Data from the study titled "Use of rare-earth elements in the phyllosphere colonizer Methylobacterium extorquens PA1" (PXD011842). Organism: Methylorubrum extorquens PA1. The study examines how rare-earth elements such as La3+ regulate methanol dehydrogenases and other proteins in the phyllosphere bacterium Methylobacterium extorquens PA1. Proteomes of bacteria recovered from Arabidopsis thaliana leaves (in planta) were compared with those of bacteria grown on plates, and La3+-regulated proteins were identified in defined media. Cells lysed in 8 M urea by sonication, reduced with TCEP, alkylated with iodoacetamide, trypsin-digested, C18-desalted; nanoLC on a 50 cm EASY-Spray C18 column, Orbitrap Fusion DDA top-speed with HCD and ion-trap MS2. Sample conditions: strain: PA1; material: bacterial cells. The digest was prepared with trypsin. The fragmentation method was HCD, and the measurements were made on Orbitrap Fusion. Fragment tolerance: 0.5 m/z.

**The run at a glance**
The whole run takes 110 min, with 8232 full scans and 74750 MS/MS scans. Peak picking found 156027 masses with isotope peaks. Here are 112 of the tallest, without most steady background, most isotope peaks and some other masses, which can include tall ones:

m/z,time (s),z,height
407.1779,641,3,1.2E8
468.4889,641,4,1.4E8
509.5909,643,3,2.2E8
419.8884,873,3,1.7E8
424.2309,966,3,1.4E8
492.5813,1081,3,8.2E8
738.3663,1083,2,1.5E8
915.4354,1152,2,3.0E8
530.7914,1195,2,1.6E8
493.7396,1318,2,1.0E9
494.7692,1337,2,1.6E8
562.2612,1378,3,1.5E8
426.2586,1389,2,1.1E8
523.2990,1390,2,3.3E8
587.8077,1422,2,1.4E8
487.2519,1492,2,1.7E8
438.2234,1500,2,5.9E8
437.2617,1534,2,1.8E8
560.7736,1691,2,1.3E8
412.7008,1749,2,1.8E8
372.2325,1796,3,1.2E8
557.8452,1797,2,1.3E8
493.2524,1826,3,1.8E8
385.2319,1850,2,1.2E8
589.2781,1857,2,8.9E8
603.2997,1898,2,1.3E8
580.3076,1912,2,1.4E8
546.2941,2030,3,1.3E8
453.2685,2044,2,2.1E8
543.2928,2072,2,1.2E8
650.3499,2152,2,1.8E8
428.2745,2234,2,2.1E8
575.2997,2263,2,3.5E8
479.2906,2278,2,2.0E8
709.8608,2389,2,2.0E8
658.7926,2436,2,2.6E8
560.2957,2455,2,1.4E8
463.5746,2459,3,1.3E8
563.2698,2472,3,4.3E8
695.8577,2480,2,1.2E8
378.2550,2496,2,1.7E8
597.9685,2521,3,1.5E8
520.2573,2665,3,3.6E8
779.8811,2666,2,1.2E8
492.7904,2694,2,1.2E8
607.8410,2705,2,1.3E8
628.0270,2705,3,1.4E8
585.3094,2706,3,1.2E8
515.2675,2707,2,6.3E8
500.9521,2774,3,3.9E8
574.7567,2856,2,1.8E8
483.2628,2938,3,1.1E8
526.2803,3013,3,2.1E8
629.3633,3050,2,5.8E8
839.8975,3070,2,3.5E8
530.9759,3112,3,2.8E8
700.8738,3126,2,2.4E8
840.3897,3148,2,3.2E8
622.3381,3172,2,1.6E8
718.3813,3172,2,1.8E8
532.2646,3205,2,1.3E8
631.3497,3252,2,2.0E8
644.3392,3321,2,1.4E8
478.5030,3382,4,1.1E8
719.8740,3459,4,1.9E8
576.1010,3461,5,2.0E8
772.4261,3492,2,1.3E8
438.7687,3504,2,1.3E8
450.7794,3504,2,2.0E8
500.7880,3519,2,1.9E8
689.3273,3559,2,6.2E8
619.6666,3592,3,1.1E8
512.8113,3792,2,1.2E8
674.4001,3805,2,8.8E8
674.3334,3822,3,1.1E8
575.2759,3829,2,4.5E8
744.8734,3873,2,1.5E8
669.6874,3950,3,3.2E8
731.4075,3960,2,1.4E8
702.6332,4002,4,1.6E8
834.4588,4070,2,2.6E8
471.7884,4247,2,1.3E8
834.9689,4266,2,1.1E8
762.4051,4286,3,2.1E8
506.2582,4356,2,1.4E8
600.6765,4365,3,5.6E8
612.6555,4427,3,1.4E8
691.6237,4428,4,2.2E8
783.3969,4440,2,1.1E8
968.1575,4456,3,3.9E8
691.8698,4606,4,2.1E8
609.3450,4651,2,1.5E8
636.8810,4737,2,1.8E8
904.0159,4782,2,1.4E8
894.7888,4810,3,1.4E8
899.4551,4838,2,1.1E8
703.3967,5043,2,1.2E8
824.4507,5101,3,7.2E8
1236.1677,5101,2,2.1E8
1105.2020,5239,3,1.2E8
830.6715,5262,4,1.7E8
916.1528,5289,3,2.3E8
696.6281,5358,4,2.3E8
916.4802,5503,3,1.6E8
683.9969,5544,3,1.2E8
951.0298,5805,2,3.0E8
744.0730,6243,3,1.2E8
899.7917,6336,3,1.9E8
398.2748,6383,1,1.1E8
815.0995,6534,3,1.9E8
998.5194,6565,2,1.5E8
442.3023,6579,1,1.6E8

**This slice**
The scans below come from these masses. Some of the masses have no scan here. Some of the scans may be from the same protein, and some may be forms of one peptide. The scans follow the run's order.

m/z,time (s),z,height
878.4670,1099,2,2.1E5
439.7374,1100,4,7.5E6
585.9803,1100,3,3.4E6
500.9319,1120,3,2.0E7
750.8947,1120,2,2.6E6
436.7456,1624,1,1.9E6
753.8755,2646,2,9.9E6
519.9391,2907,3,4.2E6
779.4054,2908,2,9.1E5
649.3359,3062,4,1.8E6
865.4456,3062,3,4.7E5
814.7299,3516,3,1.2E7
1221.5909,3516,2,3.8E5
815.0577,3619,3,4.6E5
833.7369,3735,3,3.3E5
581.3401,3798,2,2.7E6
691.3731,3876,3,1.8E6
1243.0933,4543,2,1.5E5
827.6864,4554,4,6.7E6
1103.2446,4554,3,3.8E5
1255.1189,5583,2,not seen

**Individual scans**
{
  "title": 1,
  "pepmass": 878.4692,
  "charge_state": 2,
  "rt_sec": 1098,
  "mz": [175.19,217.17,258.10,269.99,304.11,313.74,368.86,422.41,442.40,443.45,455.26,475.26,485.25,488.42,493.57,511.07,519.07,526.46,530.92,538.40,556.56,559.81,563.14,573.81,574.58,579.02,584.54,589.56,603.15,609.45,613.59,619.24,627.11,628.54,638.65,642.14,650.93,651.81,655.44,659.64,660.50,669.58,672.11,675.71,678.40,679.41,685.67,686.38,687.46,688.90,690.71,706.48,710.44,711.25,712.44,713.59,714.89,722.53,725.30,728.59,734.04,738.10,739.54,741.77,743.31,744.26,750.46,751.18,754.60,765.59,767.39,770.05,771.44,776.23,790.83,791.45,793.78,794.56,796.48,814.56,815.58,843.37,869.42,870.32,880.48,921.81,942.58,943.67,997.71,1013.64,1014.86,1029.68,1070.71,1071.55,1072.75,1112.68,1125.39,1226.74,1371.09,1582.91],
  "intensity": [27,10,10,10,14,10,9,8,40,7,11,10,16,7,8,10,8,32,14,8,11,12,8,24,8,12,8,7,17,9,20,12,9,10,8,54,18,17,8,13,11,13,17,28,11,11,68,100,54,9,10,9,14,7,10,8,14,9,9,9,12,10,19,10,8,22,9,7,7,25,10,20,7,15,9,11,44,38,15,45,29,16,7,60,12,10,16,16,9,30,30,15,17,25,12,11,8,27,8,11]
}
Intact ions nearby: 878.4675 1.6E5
Fragment annotation: 175.19 (y1), 304.11 (y2), 488.42 (y4), 589.56 (y5), 686.38 (y6), 814.56 (y7), 1013.64 (y9), 613.59 (y11 2+), 642.14 (y12 2+), 685.67 (y13 2+), 793.78 (y15 2+), 258.10 (b3), 743.31 (b8), 1070.71 (b11), 725.30 (b8-H2O), 796.48 (y7-H2O or b9-H2O), 942.58 (y8 or b10), 869.42 (parent-H2O 2+), 870.32 (parent-NH3 2+), 687.46 (y6 isotope), 815.58 (y7 isotope)
Top candidate: AVSESGPDAKKPTALER
ID confidence: high, 99%
Source protein: Catalase-related peroxidase (KEC54_13030, A0AAX3WPH9, Methylorubrum extorquens)

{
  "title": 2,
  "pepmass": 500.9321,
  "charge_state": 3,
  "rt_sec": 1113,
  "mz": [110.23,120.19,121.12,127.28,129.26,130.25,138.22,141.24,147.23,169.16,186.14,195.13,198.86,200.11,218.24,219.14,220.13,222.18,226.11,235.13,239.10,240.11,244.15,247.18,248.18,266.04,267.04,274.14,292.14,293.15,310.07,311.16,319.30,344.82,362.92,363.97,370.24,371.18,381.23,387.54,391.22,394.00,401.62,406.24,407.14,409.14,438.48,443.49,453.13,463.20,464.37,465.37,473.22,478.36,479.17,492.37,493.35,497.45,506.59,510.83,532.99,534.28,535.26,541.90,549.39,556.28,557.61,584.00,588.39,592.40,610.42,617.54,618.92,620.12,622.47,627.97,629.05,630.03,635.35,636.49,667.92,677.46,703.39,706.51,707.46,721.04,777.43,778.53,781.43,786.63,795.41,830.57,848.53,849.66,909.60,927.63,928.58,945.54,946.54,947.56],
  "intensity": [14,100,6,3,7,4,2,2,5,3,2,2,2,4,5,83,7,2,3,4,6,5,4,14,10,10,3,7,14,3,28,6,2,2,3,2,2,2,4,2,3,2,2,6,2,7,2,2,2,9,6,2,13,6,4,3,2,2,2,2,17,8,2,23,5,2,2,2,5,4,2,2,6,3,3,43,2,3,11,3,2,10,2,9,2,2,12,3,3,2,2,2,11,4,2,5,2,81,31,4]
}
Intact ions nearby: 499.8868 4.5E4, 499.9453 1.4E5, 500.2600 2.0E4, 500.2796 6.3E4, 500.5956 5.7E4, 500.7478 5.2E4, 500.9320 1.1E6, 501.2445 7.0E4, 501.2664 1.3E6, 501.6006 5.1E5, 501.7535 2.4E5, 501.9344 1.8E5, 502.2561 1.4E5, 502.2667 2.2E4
Fragment annotation: 147.23 (y1), 218.24 (y2), 406.24 (y4), 463.20 (y5), 534.28 (y6), 635.35 (y7), 777.43 (y9), 848.53 (y10), 945.54 (y11), 473.22 (y11 2+), 541.90 (y12 2+), 627.97 (y14 2+), 677.46 (y15 2+), 247.18 (b2), 556.28 (b5), 795.41 (b8), 532.99 (y12-H2O 2+), 219.14 (a2), 706.51 (y8 or b7-H2O), 110.23 (Imm-H), 120.19 (Imm-F), 407.14 (y4 isotope), 535.26 (y6 isotope), 636.49 (y7 isotope), 778.53 (y9 isotope), 849.66 (y10 isotope), 946.54 (y11 isotope)
Top candidate: FVATHPAAATAGSTAK
ID confidence: high, 99%
Source protein: Catalase-related peroxidase (KEC54_13030, A0AAX3WPH9, Methylorubrum extorquens)

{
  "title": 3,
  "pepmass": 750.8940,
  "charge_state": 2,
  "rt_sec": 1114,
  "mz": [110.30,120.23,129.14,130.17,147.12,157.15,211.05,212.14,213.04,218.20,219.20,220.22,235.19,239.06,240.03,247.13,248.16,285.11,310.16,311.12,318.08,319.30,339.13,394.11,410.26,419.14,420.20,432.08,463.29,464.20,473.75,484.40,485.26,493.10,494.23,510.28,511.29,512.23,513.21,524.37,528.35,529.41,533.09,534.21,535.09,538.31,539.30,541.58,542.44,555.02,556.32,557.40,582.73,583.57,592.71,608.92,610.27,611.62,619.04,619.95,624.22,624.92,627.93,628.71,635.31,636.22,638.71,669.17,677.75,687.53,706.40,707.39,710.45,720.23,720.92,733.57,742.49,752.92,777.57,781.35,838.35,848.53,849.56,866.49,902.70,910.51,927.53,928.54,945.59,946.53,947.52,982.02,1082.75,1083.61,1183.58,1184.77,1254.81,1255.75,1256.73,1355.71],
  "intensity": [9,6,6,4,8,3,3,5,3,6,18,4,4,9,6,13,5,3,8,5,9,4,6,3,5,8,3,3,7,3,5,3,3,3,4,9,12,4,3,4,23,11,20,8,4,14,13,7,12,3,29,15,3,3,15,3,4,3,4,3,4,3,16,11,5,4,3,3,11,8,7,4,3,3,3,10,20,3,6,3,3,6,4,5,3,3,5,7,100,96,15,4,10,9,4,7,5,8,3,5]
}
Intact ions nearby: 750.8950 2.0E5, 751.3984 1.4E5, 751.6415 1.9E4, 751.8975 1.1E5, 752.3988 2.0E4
The same neutral mass as scan 2, in a different charge state and at about the same time. Shared peaks include scan 2's b2, b5, y1, y2, y5, y11 and y14 2+.
Fragment annotation: 147.12 (y1), 218.20 (y2), 463.29 (y5), 945.59 (y11), 1082.75 (y12), 1183.58 (y13), 592.71 (y13 2+), 1254.81 (y14), 627.93 (y14 2+), 247.13 (b2), 318.08 (b3), 419.14 (b4), 556.32 (b5), 866.49 (b9), 129.14 (y1-H2O), 927.53 (y11-H2O), 928.54 (y11-NH3), 533.09 (y12-H2O 2+), 538.31 (b5-H2O), 219.20 (a2), 528.35 (a5), 677.75 (y15 2+ or b15 2+), 110.30 (Imm-H), 420.20 (b4 isotope), 464.20 (y5 isotope)
Top candidate: FVATHPAAATAGSTAK
ID confidence: high, 99%
Source protein: Catalase-related peroxidase (KEC54_13030, A0AAX3WPH9, Methylorubrum extorquens)

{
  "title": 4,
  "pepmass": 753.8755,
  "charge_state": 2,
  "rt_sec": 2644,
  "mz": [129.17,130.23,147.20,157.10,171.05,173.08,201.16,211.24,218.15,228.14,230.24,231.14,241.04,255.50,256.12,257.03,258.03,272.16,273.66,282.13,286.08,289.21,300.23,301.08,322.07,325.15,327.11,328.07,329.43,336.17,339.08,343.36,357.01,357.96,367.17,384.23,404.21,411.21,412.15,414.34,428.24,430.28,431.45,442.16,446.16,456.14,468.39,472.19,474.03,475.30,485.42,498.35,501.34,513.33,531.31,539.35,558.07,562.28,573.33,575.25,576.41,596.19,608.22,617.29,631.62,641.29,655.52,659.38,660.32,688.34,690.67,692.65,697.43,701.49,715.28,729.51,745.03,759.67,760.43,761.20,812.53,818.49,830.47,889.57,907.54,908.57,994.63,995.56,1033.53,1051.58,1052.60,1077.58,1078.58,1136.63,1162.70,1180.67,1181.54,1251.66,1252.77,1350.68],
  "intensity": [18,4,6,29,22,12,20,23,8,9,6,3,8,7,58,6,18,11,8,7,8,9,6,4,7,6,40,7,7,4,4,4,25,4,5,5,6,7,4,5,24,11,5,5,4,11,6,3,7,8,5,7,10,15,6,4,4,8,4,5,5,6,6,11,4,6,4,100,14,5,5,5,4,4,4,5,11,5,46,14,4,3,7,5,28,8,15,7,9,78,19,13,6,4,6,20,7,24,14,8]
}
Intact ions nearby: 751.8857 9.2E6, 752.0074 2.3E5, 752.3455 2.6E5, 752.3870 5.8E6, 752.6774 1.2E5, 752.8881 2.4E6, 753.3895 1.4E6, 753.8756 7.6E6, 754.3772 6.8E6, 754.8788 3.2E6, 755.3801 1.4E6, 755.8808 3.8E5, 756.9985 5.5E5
Fragment annotation: 147.20 (y1), 218.15 (y2), 289.21 (y3), 404.21 (y4), 475.30 (y5), 562.28 (y6), 659.38 (y7), 760.43 (y8), 907.54 (y9), 994.63 (y10), 1051.58 (y11), 1180.67 (y12), 1251.66 (y13), 1350.68 (y14), 157.10 (b2), 256.12 (b3), 327.11 (b4), 513.33 (b6), 201.16 (y2-NH3), 272.16 (y3-NH3), 889.57 (y9-H2O), 1033.53 (y11-H2O), 1162.70 (y12-H2O), 729.51 (b8-H2O), 830.47 (b9-H2O), 228.14 (a3), 428.24 (a5), 485.42 (a6), 129.17 (a2 or y1-H2O), 745.03 (parent-H2O 2+), 660.32 (y7 isotope), 908.57 (y9 isotope), 995.56 (y10 isotope), 1052.60 (y11 isotope), 1181.54 (y12 isotope), 1252.77 (y13 isotope)
Top candidate: GVVAEGSFTPSADAAK
ID confidence: high, 99%
Source protein: Catalase-related peroxidase (KEC54_13030, A0AAX3WPH9, Methylorubrum extorquens)

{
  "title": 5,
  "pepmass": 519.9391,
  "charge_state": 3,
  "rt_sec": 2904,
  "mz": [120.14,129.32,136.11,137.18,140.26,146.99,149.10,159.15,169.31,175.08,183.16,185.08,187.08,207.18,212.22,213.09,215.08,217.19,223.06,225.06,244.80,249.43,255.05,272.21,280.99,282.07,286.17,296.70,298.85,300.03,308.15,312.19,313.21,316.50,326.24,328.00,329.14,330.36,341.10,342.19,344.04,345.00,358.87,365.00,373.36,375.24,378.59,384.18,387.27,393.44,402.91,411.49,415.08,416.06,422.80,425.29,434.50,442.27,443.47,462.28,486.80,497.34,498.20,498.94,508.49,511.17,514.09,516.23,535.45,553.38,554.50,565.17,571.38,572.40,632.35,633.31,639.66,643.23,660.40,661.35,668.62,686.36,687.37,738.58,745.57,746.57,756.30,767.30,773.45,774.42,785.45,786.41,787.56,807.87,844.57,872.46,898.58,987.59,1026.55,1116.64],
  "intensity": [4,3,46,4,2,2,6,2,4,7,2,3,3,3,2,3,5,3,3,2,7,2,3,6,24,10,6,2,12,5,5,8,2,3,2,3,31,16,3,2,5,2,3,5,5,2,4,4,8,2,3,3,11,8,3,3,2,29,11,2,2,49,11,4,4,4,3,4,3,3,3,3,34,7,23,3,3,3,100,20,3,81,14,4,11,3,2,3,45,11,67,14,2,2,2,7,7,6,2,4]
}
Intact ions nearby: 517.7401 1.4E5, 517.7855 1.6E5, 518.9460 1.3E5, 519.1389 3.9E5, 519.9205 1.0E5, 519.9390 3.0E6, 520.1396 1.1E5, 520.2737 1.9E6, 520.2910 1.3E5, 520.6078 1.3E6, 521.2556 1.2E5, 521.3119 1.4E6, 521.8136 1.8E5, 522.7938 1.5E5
Fragment annotation: 175.08 (y1), 272.21 (y2), 329.14 (y3), 442.27 (y4), 571.38 (y5), 686.36 (y6), 785.45 (y7), 898.58 (y8), 286.17 (b2), 497.34 (b4), 660.40 (b5), 773.45 (b6), 387.27 (b6 2+), 872.46 (b7), 987.59 (b8), 1116.64 (b9), 312.19 (y3-NH3), 425.29 (y4-NH3), 553.38 (y5-H2O), 632.35 (a5), 136.11 (Imm-Y), 498.20 (b4 isotope), 572.40 (y5 isotope), 661.35 (b5 isotope), 687.37 (y6 isotope), 774.42 (b6 isotope), 786.41 (y7 isotope)
Top candidate: REPNYLVDEIGPR
ID confidence: high, 99%
Source protein: Catalase-related peroxidase (KEC54_13030, A0AAX3WPH9, Methylorubrum extorquens)

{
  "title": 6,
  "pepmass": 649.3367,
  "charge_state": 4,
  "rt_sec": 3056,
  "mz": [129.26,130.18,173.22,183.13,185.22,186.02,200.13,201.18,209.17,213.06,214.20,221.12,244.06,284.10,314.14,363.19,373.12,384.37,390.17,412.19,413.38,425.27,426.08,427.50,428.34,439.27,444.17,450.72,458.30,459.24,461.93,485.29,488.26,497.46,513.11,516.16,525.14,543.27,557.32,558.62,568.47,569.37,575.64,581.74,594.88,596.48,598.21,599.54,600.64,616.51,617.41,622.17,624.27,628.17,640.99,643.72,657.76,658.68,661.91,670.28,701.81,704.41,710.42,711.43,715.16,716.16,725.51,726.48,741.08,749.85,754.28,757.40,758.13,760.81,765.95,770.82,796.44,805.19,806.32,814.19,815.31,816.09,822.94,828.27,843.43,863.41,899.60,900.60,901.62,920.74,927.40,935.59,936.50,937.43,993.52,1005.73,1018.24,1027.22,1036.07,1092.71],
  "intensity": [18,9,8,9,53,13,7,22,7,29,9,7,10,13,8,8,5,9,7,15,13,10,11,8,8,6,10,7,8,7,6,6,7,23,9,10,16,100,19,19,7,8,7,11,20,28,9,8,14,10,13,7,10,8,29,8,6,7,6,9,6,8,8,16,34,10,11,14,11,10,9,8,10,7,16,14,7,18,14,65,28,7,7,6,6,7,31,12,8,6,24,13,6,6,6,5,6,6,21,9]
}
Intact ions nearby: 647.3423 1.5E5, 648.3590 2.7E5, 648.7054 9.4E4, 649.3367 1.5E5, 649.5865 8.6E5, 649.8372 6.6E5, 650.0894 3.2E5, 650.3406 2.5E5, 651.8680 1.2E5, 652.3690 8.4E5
Fragment annotation: 390.17 (y3), 899.60 (y7), 657.76 (y11 2+), 715.16 (y12 2+), 814.19 (y14 2+), 543.27 (y14 3+), 935.59 (y17 2+), 213.06 (b2), 284.10 (b3), 412.19 (b4), 525.14 (b5), 596.48 (b6), 725.51 (b7), 796.44 (b8), 640.99 (b13 2+), 373.12 (y3-NH3), 185.22 (a2), 900.60 (y7 isotope)
Top candidate: VLAQLAEAGDPTNDATKPWPESRK
ID confidence: high, 99%
Source protein: Catalase-related peroxidase (KEC54_13030, A0AAX3WPH9, Methylorubrum extorquens)

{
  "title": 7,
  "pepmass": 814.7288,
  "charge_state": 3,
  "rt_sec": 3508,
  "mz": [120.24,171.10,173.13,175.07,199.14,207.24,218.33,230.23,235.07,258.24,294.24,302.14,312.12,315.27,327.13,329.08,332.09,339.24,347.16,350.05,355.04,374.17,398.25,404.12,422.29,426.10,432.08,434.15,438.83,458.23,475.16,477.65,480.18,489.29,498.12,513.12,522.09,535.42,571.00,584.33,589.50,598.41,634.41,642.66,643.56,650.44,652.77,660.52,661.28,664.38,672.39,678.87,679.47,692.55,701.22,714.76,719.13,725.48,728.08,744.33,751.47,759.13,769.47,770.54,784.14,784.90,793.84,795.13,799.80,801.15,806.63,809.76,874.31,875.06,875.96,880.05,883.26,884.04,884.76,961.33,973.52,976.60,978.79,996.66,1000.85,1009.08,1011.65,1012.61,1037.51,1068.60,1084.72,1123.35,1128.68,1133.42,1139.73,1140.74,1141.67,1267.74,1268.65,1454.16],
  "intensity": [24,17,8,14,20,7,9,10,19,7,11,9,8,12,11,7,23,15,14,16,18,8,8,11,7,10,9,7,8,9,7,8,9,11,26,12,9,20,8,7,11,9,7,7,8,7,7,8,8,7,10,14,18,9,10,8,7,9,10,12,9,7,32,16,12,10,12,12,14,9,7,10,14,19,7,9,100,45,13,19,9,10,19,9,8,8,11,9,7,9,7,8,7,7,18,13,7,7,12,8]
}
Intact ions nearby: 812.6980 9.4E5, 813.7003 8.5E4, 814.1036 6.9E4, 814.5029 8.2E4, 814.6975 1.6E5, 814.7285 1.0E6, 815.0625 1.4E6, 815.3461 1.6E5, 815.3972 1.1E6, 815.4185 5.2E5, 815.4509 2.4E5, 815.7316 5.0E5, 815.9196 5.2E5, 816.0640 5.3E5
Fragment annotation: 347.16 (y3), 535.42 (y5), 672.39 (y6), 769.47 (y7), 477.65 (y9 2+), 1068.60 (y10), 1267.74 (y13), 634.41 (y13 2+), 784.14 (y16 2+), 1011.65 (y21 2+), 235.07 (b2), 350.05 (b3), 522.09 (b5), 329.08 (y3-H2O), 332.09 (b3-H2O), 678.87 (b15-H2O 2+), 883.26 (y8 or y18 2+), 961.33 (y20 2+ or a10), 770.54 (y7 isotope)
Top candidate: FSDATGVPTIADGAANANPHGMSLK
ID confidence: high, 99%
Source protein: Catalase-related peroxidase (KEC54_13030, A0AAX3WPH9, Methylorubrum extorquens)

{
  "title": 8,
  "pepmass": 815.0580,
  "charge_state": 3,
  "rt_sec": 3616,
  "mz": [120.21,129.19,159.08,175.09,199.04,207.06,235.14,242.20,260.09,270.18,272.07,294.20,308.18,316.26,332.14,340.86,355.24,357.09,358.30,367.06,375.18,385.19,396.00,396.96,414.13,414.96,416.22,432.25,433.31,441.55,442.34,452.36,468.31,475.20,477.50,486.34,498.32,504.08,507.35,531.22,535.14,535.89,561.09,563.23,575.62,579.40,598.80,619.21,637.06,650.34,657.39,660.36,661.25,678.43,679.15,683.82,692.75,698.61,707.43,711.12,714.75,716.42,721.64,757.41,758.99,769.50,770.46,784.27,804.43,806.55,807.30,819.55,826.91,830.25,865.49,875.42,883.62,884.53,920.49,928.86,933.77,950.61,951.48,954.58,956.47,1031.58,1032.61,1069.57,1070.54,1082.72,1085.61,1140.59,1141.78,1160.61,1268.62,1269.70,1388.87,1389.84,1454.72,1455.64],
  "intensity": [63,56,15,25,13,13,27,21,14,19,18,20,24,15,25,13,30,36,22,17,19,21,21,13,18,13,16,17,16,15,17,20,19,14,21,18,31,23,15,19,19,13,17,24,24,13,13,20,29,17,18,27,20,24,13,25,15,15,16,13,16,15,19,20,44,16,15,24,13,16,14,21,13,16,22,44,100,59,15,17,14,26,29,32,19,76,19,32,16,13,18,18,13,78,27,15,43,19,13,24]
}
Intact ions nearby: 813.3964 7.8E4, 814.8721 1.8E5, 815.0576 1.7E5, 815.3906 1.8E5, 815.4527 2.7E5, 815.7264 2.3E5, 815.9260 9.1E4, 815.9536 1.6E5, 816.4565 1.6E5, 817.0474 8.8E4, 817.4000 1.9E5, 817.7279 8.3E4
Compared with scan 7, this peptide measures about 0.99 Da heavier. Recurring here: scan 7's b2, y7 and y16 2+.
Fragment annotation: 260.09 (y2), 769.50 (y7), 1069.57 (y10), 1140.59 (y11), 1268.62 (y13), 1454.72 (y15), 784.27 (y16 2+), 883.62 (y18 2+), 235.14 (b2), 678.43 (b7), 129.19 (y1-H2O), 242.20 (y2-H2O), 332.14 (b3-H2O), 660.36 (b7-H2O), 757.41 (b8-H2O), 207.06 (a2), 579.40 (b6 or b12-H2O 2+), 120.21 (Imm-F), 1070.54 (y10 isotope), 1141.78 (y11 isotope), 1269.70 (y13 isotope)
Top candidate: FSDATGVPTIADGAANAN[Deamidated]PHGMSLK
ID confidence: low, 60%
Other candidates: FSDATGVPTIADGAAN[Deamidated]ANPHGMSLK - very low, 35%
Source protein: Catalase-related peroxidase (KEC54_13030, A0AAX3WPH9, Methylorubrum extorquens)

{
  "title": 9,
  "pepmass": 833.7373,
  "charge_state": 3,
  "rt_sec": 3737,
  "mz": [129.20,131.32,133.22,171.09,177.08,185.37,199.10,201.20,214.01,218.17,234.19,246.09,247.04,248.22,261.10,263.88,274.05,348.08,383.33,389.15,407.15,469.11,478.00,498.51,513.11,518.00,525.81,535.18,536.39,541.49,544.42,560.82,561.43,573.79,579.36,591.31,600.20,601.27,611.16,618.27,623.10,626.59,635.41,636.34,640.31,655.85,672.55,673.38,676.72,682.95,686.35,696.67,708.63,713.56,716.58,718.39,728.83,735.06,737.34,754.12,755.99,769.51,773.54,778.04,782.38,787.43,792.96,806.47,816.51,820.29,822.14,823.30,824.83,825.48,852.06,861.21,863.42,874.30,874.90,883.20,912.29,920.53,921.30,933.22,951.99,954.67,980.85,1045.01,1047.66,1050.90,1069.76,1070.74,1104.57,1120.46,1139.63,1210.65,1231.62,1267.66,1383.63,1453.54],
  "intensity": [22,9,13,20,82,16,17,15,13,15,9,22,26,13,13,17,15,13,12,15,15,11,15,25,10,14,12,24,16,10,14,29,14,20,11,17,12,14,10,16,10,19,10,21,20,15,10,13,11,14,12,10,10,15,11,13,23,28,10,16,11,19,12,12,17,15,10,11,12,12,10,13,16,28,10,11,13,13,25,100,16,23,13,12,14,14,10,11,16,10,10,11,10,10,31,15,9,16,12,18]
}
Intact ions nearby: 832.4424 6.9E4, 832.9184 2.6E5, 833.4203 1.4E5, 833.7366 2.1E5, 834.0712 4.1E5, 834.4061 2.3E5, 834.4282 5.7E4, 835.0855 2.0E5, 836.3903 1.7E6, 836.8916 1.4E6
Compared with scan 7, the neutral mass is about 57.03 Da heavier. Shared peaks include that scan's y5 and y13. Moved by the same mass: that scan's b3 to 407.15.
Fragment annotation: 535.18 (y5), 1139.63 (y11), 1210.65 (y12), 1267.66 (y13), 1453.54 (y15), 1104.57 (y23 2+), 407.15 (b3), 933.22 (b9), 716.58 (b15 2+), 773.54 (b16 2+), 1120.46 (b23 2+), 274.05 (b2-H2O), 177.08 (a1), 478.00 (b4 or y4), 636.34 (b6 or b13-H2O 2+), 883.20 (y8 or y18 2+)
Top candidate: [Carbamidomethyl]-FSDATGVPTIADGAANANPHGMSLK
ID confidence: medium, 70%
Source protein: Catalase-related peroxidase (KEC54_13030, A0AAX3WPH9, Methylorubrum extorquens), if the peptide is right

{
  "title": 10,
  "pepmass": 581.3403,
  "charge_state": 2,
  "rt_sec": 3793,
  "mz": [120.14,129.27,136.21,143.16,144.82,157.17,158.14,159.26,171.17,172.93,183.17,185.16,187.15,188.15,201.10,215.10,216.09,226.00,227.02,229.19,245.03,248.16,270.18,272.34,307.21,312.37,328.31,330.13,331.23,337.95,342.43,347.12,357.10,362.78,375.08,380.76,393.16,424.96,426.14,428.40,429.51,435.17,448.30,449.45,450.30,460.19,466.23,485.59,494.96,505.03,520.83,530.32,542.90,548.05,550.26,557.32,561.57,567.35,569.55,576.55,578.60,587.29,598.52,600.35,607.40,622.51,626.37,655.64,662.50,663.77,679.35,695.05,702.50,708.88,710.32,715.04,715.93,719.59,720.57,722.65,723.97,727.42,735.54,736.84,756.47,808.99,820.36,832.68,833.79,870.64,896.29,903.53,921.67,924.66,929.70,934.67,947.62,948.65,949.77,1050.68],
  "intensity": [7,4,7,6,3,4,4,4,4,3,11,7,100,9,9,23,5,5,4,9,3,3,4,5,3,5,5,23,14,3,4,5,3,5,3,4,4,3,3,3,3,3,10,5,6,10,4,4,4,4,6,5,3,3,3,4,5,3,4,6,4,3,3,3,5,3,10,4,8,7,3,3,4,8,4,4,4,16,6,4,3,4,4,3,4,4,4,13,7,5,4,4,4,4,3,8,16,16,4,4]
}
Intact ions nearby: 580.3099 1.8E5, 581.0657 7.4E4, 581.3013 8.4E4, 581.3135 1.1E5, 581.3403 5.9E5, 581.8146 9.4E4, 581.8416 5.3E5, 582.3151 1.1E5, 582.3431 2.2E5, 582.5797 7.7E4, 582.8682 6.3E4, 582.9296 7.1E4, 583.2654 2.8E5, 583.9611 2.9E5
Fragment annotation: 248.16 (y2), 448.30 (y4), 662.50 (y6), 719.59 (y7), 832.68 (y8), 947.62 (y9), 215.10 (b2), 330.13 (b3), 702.50 (y7-NH3), 187.15 (a2), 720.57 (y7 isotope), 833.79 (y8 isotope)
Top candidate: TLDLGTLTVTK
ID confidence: high, 99%
Source protein: Catalase-related peroxidase (KEC54_13030, A0AAX3WPH9, Methylorubrum extorquens)

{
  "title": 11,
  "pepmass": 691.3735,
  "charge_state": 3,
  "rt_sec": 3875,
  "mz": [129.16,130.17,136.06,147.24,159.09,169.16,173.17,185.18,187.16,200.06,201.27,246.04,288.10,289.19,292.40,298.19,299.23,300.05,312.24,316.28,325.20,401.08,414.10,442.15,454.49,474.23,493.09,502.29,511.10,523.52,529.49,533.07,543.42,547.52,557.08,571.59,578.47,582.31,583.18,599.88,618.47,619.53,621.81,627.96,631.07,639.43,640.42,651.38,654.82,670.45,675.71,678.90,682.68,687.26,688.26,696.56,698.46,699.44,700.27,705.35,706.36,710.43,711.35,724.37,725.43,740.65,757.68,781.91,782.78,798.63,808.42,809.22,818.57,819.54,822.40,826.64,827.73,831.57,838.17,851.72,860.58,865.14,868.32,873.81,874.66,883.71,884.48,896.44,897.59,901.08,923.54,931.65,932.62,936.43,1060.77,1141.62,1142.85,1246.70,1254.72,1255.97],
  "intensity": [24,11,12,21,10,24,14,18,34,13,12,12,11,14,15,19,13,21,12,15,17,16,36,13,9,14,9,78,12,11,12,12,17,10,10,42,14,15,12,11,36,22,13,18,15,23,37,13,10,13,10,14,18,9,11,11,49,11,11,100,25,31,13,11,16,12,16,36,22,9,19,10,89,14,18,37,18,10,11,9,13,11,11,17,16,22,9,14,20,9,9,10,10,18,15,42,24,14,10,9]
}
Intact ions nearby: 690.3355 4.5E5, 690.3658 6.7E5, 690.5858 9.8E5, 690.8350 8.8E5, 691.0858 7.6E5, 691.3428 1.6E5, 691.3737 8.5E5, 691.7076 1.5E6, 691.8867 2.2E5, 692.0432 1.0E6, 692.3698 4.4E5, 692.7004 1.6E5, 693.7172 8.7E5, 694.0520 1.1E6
Fragment annotation: 147.24 (y1), 289.19 (y3), 547.52 (y5), 618.47 (y6), 705.35 (y7), 818.57 (y8), 931.65 (y9), 1060.77 (y10), 1246.70 (y12), 502.29 (b4), 698.46 (b6), 826.64 (b7), 414.10 (b7 2+), 1141.62 (b10), 571.59 (b10 2+), 1254.72 (b11), 627.96 (b11 2+), 883.71 (b8 or b16-H2O 2+), 699.44 (b6 isotope), 706.36 (y7 isotope), 819.54 (y8 isotope), 827.73 (b7 isotope)
Top candidate: FRVVPVQGEEILSAEEAAK
ID confidence: high, 99%
Source protein: Catalase-related peroxidase (KEC54_13030, A0AAX3WPH9, Methylorubrum extorquens)

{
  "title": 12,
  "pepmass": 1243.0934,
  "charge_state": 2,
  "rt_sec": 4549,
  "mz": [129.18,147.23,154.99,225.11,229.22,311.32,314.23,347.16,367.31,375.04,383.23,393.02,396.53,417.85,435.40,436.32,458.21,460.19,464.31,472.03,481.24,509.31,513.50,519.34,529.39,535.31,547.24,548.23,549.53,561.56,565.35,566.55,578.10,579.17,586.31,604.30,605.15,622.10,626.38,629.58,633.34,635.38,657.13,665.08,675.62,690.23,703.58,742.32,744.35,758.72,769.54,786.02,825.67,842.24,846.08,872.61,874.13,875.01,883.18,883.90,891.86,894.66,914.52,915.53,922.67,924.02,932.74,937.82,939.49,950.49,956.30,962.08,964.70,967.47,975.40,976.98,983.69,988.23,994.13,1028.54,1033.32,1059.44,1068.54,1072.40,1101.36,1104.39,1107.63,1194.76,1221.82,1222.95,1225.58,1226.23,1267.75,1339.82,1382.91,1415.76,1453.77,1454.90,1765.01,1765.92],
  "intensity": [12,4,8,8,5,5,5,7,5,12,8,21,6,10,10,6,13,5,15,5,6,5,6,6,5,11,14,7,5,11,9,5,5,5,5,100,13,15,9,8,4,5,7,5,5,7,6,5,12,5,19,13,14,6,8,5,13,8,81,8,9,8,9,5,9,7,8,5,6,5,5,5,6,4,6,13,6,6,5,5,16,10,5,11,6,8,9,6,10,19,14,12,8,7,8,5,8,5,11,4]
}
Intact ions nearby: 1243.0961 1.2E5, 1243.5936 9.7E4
Against scan 7, the neutral mass is about 43.01 Da heavier. Shared peaks include that scan's y3, y5, y7, y10 and y13. Shifted by that mass: that scan's b3 to 393.02, b5 to 565.35.
Fragment annotation: 147.23 (y1), 347.16 (y3), 535.31 (y5), 769.54 (y7), 1068.54 (y10), 1267.75 (y13), 1453.77 (y15), 1765.01 (y18), 932.74 (y19 2+), 393.02 (b3), 464.31 (b4), 565.35 (b5), 622.10 (b6), 129.18 (y1-H2O), 460.19 (y4-H2O), 825.67 (y17-H2O 2+), 874.13 (y18-H2O 2+), 375.04 (b3-H2O), 547.24 (b5-H2O), 604.30 (b6-H2O), 883.18 (y18 2+ or y8), 605.15 (b6-H2O isotope), 1454.90 (y15 isotope), 1765.92 (y18 isotope)
Top candidate: [Carbamyl]-FSDATGVPTIADGAANANPHGMSLK
ID confidence: fairly high, 90%
Source protein: Catalase-related peroxidase (KEC54_13030, A0AAX3WPH9, Methylorubrum extorquens)

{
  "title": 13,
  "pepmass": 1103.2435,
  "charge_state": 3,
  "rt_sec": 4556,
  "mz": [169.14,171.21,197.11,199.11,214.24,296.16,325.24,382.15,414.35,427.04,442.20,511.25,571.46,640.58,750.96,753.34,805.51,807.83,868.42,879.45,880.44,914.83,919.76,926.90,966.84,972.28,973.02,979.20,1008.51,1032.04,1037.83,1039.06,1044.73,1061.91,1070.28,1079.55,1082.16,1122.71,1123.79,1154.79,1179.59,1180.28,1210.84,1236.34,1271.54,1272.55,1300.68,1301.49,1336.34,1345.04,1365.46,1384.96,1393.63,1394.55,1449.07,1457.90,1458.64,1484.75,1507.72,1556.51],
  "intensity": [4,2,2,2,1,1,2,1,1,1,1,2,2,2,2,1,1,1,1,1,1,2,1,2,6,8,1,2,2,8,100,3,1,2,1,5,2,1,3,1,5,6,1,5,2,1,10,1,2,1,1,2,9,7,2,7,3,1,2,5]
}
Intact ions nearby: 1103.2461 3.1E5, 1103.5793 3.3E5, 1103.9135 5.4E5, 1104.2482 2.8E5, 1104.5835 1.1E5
Fragment annotation: 571.46 (y5), 914.83 (y16 2+), 979.20 (y17 2+), 1179.59 (y21 2+), 1393.63 (y25 2+), 972.28 (y26 3+), 171.21 (a2)
Top candidate: VVPVQGEEILSAEEAAKREPNYLVDEIGPR
ID confidence: fairly high, 90%
Source protein: Catalase-related peroxidase (KEC54_13030, A0AAX3WPH9, Methylorubrum extorquens)

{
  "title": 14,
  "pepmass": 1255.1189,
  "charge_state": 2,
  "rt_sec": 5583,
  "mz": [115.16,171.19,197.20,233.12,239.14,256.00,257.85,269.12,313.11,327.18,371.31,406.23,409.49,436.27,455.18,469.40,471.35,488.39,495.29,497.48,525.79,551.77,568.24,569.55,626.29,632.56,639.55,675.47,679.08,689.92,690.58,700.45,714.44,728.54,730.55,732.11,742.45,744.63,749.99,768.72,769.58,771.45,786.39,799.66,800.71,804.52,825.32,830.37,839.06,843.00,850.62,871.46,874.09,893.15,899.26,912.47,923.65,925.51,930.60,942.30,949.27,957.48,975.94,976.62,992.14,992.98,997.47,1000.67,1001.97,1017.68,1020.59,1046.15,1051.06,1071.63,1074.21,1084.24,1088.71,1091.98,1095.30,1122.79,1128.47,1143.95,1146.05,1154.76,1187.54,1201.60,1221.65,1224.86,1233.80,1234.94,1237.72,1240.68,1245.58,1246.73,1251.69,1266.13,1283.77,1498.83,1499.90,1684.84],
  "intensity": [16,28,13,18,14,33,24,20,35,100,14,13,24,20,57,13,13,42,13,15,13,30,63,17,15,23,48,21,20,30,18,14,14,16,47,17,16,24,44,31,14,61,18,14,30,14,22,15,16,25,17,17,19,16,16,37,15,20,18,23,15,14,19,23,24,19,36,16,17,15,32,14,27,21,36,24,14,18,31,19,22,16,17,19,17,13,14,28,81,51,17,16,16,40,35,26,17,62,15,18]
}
Fragment annotation: 488.39 (y4), 771.45 (y6), 1000.67 (y8), 1071.63 (y9), 1498.83 (y13), 749.99 (y13 2+), 871.46 (y16 2+), 256.00 (b2), 327.18 (b3), 455.18 (b4), 568.24 (b5), 639.55 (b6), 768.72 (b7), 471.35 (y4-NH3), 115.16 (a1), 769.58 (b7 isotope), 1499.90 (y13 isotope)
Top candidate: [Carbamyl]-VLAQLAEAGDPTNDATKPWPESR
ID confidence: fairly high, 90%
Source protein: Catalase-related peroxidase (KEC54_13030, A0AAX3WPH9, Methylorubrum extorquens)

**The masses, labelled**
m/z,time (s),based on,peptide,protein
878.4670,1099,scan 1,AVSESGPDAKKPTALER,Catalase-related peroxidase (A0AAX3WPH9)
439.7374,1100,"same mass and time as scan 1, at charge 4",AVSESGPDAKKPTALER,Catalase-related peroxidase (A0AAX3WPH9)
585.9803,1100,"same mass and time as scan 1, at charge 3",AVSESGPDAKKPTALER,Catalase-related peroxidase (A0AAX3WPH9)
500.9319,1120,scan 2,FVATHPAAATAGSTAK,Catalase-related peroxidase (A0AAX3WPH9)
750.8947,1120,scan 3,FVATHPAAATAGSTAK,Catalase-related peroxidase (A0AAX3WPH9)
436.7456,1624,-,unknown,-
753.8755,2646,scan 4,GVVAEGSFTPSADAAK,Catalase-related peroxidase (A0AAX3WPH9)
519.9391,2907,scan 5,REPNYLVDEIGPR,Catalase-related peroxidase (A0AAX3WPH9)
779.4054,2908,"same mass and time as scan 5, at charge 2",REPNYLVDEIGPR,Catalase-related peroxidase (A0AAX3WPH9)
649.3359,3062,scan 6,VLAQLAEAGDPTNDATKPWPESRK,Catalase-related peroxidase (A0AAX3WPH9)
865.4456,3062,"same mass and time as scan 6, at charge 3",VLAQLAEAGDPTNDATKPWPESRK,Catalase-related peroxidase (A0AAX3WPH9)
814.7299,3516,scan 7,FSDATGVPTIADGAANANPHGMSLK,Catalase-related peroxidase (A0AAX3WPH9)
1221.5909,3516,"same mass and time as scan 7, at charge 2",FSDATGVPTIADGAANANPHGMSLK,Catalase-related peroxidase (A0AAX3WPH9)
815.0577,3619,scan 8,FSDATGVPTIADGAANAN[Deamidated]PHGMSLK (site uncertain),Catalase-related peroxidase (A0AAX3WPH9)
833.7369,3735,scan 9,[Carbamidomethyl]-FSDATGVPTIADGAANANPHGMSLK (uncertain),"Catalase-related peroxidase (A0AAX3WPH9), if the peptide is right"
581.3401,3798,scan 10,TLDLGTLTVTK,Catalase-related peroxidase (A0AAX3WPH9)
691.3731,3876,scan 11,FRVVPVQGEEILSAEEAAK,Catalase-related peroxidase (A0AAX3WPH9)
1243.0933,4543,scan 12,[Carbamyl]-FSDATGVPTIADGAANANPHGMSLK,Catalase-related peroxidase (A0AAX3WPH9)
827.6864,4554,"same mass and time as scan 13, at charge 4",VVPVQGEEILSAEEAAKREPNYLVDEIGPR,Catalase-related peroxidase (A0AAX3WPH9)
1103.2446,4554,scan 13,VVPVQGEEILSAEEAAKREPNYLVDEIGPR,Catalase-related peroxidase (A0AAX3WPH9)
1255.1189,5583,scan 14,[Carbamyl]-VLAQLAEAGDPTNDATKPWPESR,Catalase-related peroxidase (A0AAX3WPH9)

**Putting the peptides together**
- Scans 1, 2, 3, 4, 5, 6, 7, 8, 10, 11, 12, 13 and 14: 10 peptides of Catalase-related peroxidase (KEC54_13030, A0AAX3WPH9, Methylorubrum extorquens). These scans cover residues 56-71, 89-113, 146-178, 208-239 and 249-283 of its 330 residues. Scan 9 may belong here too.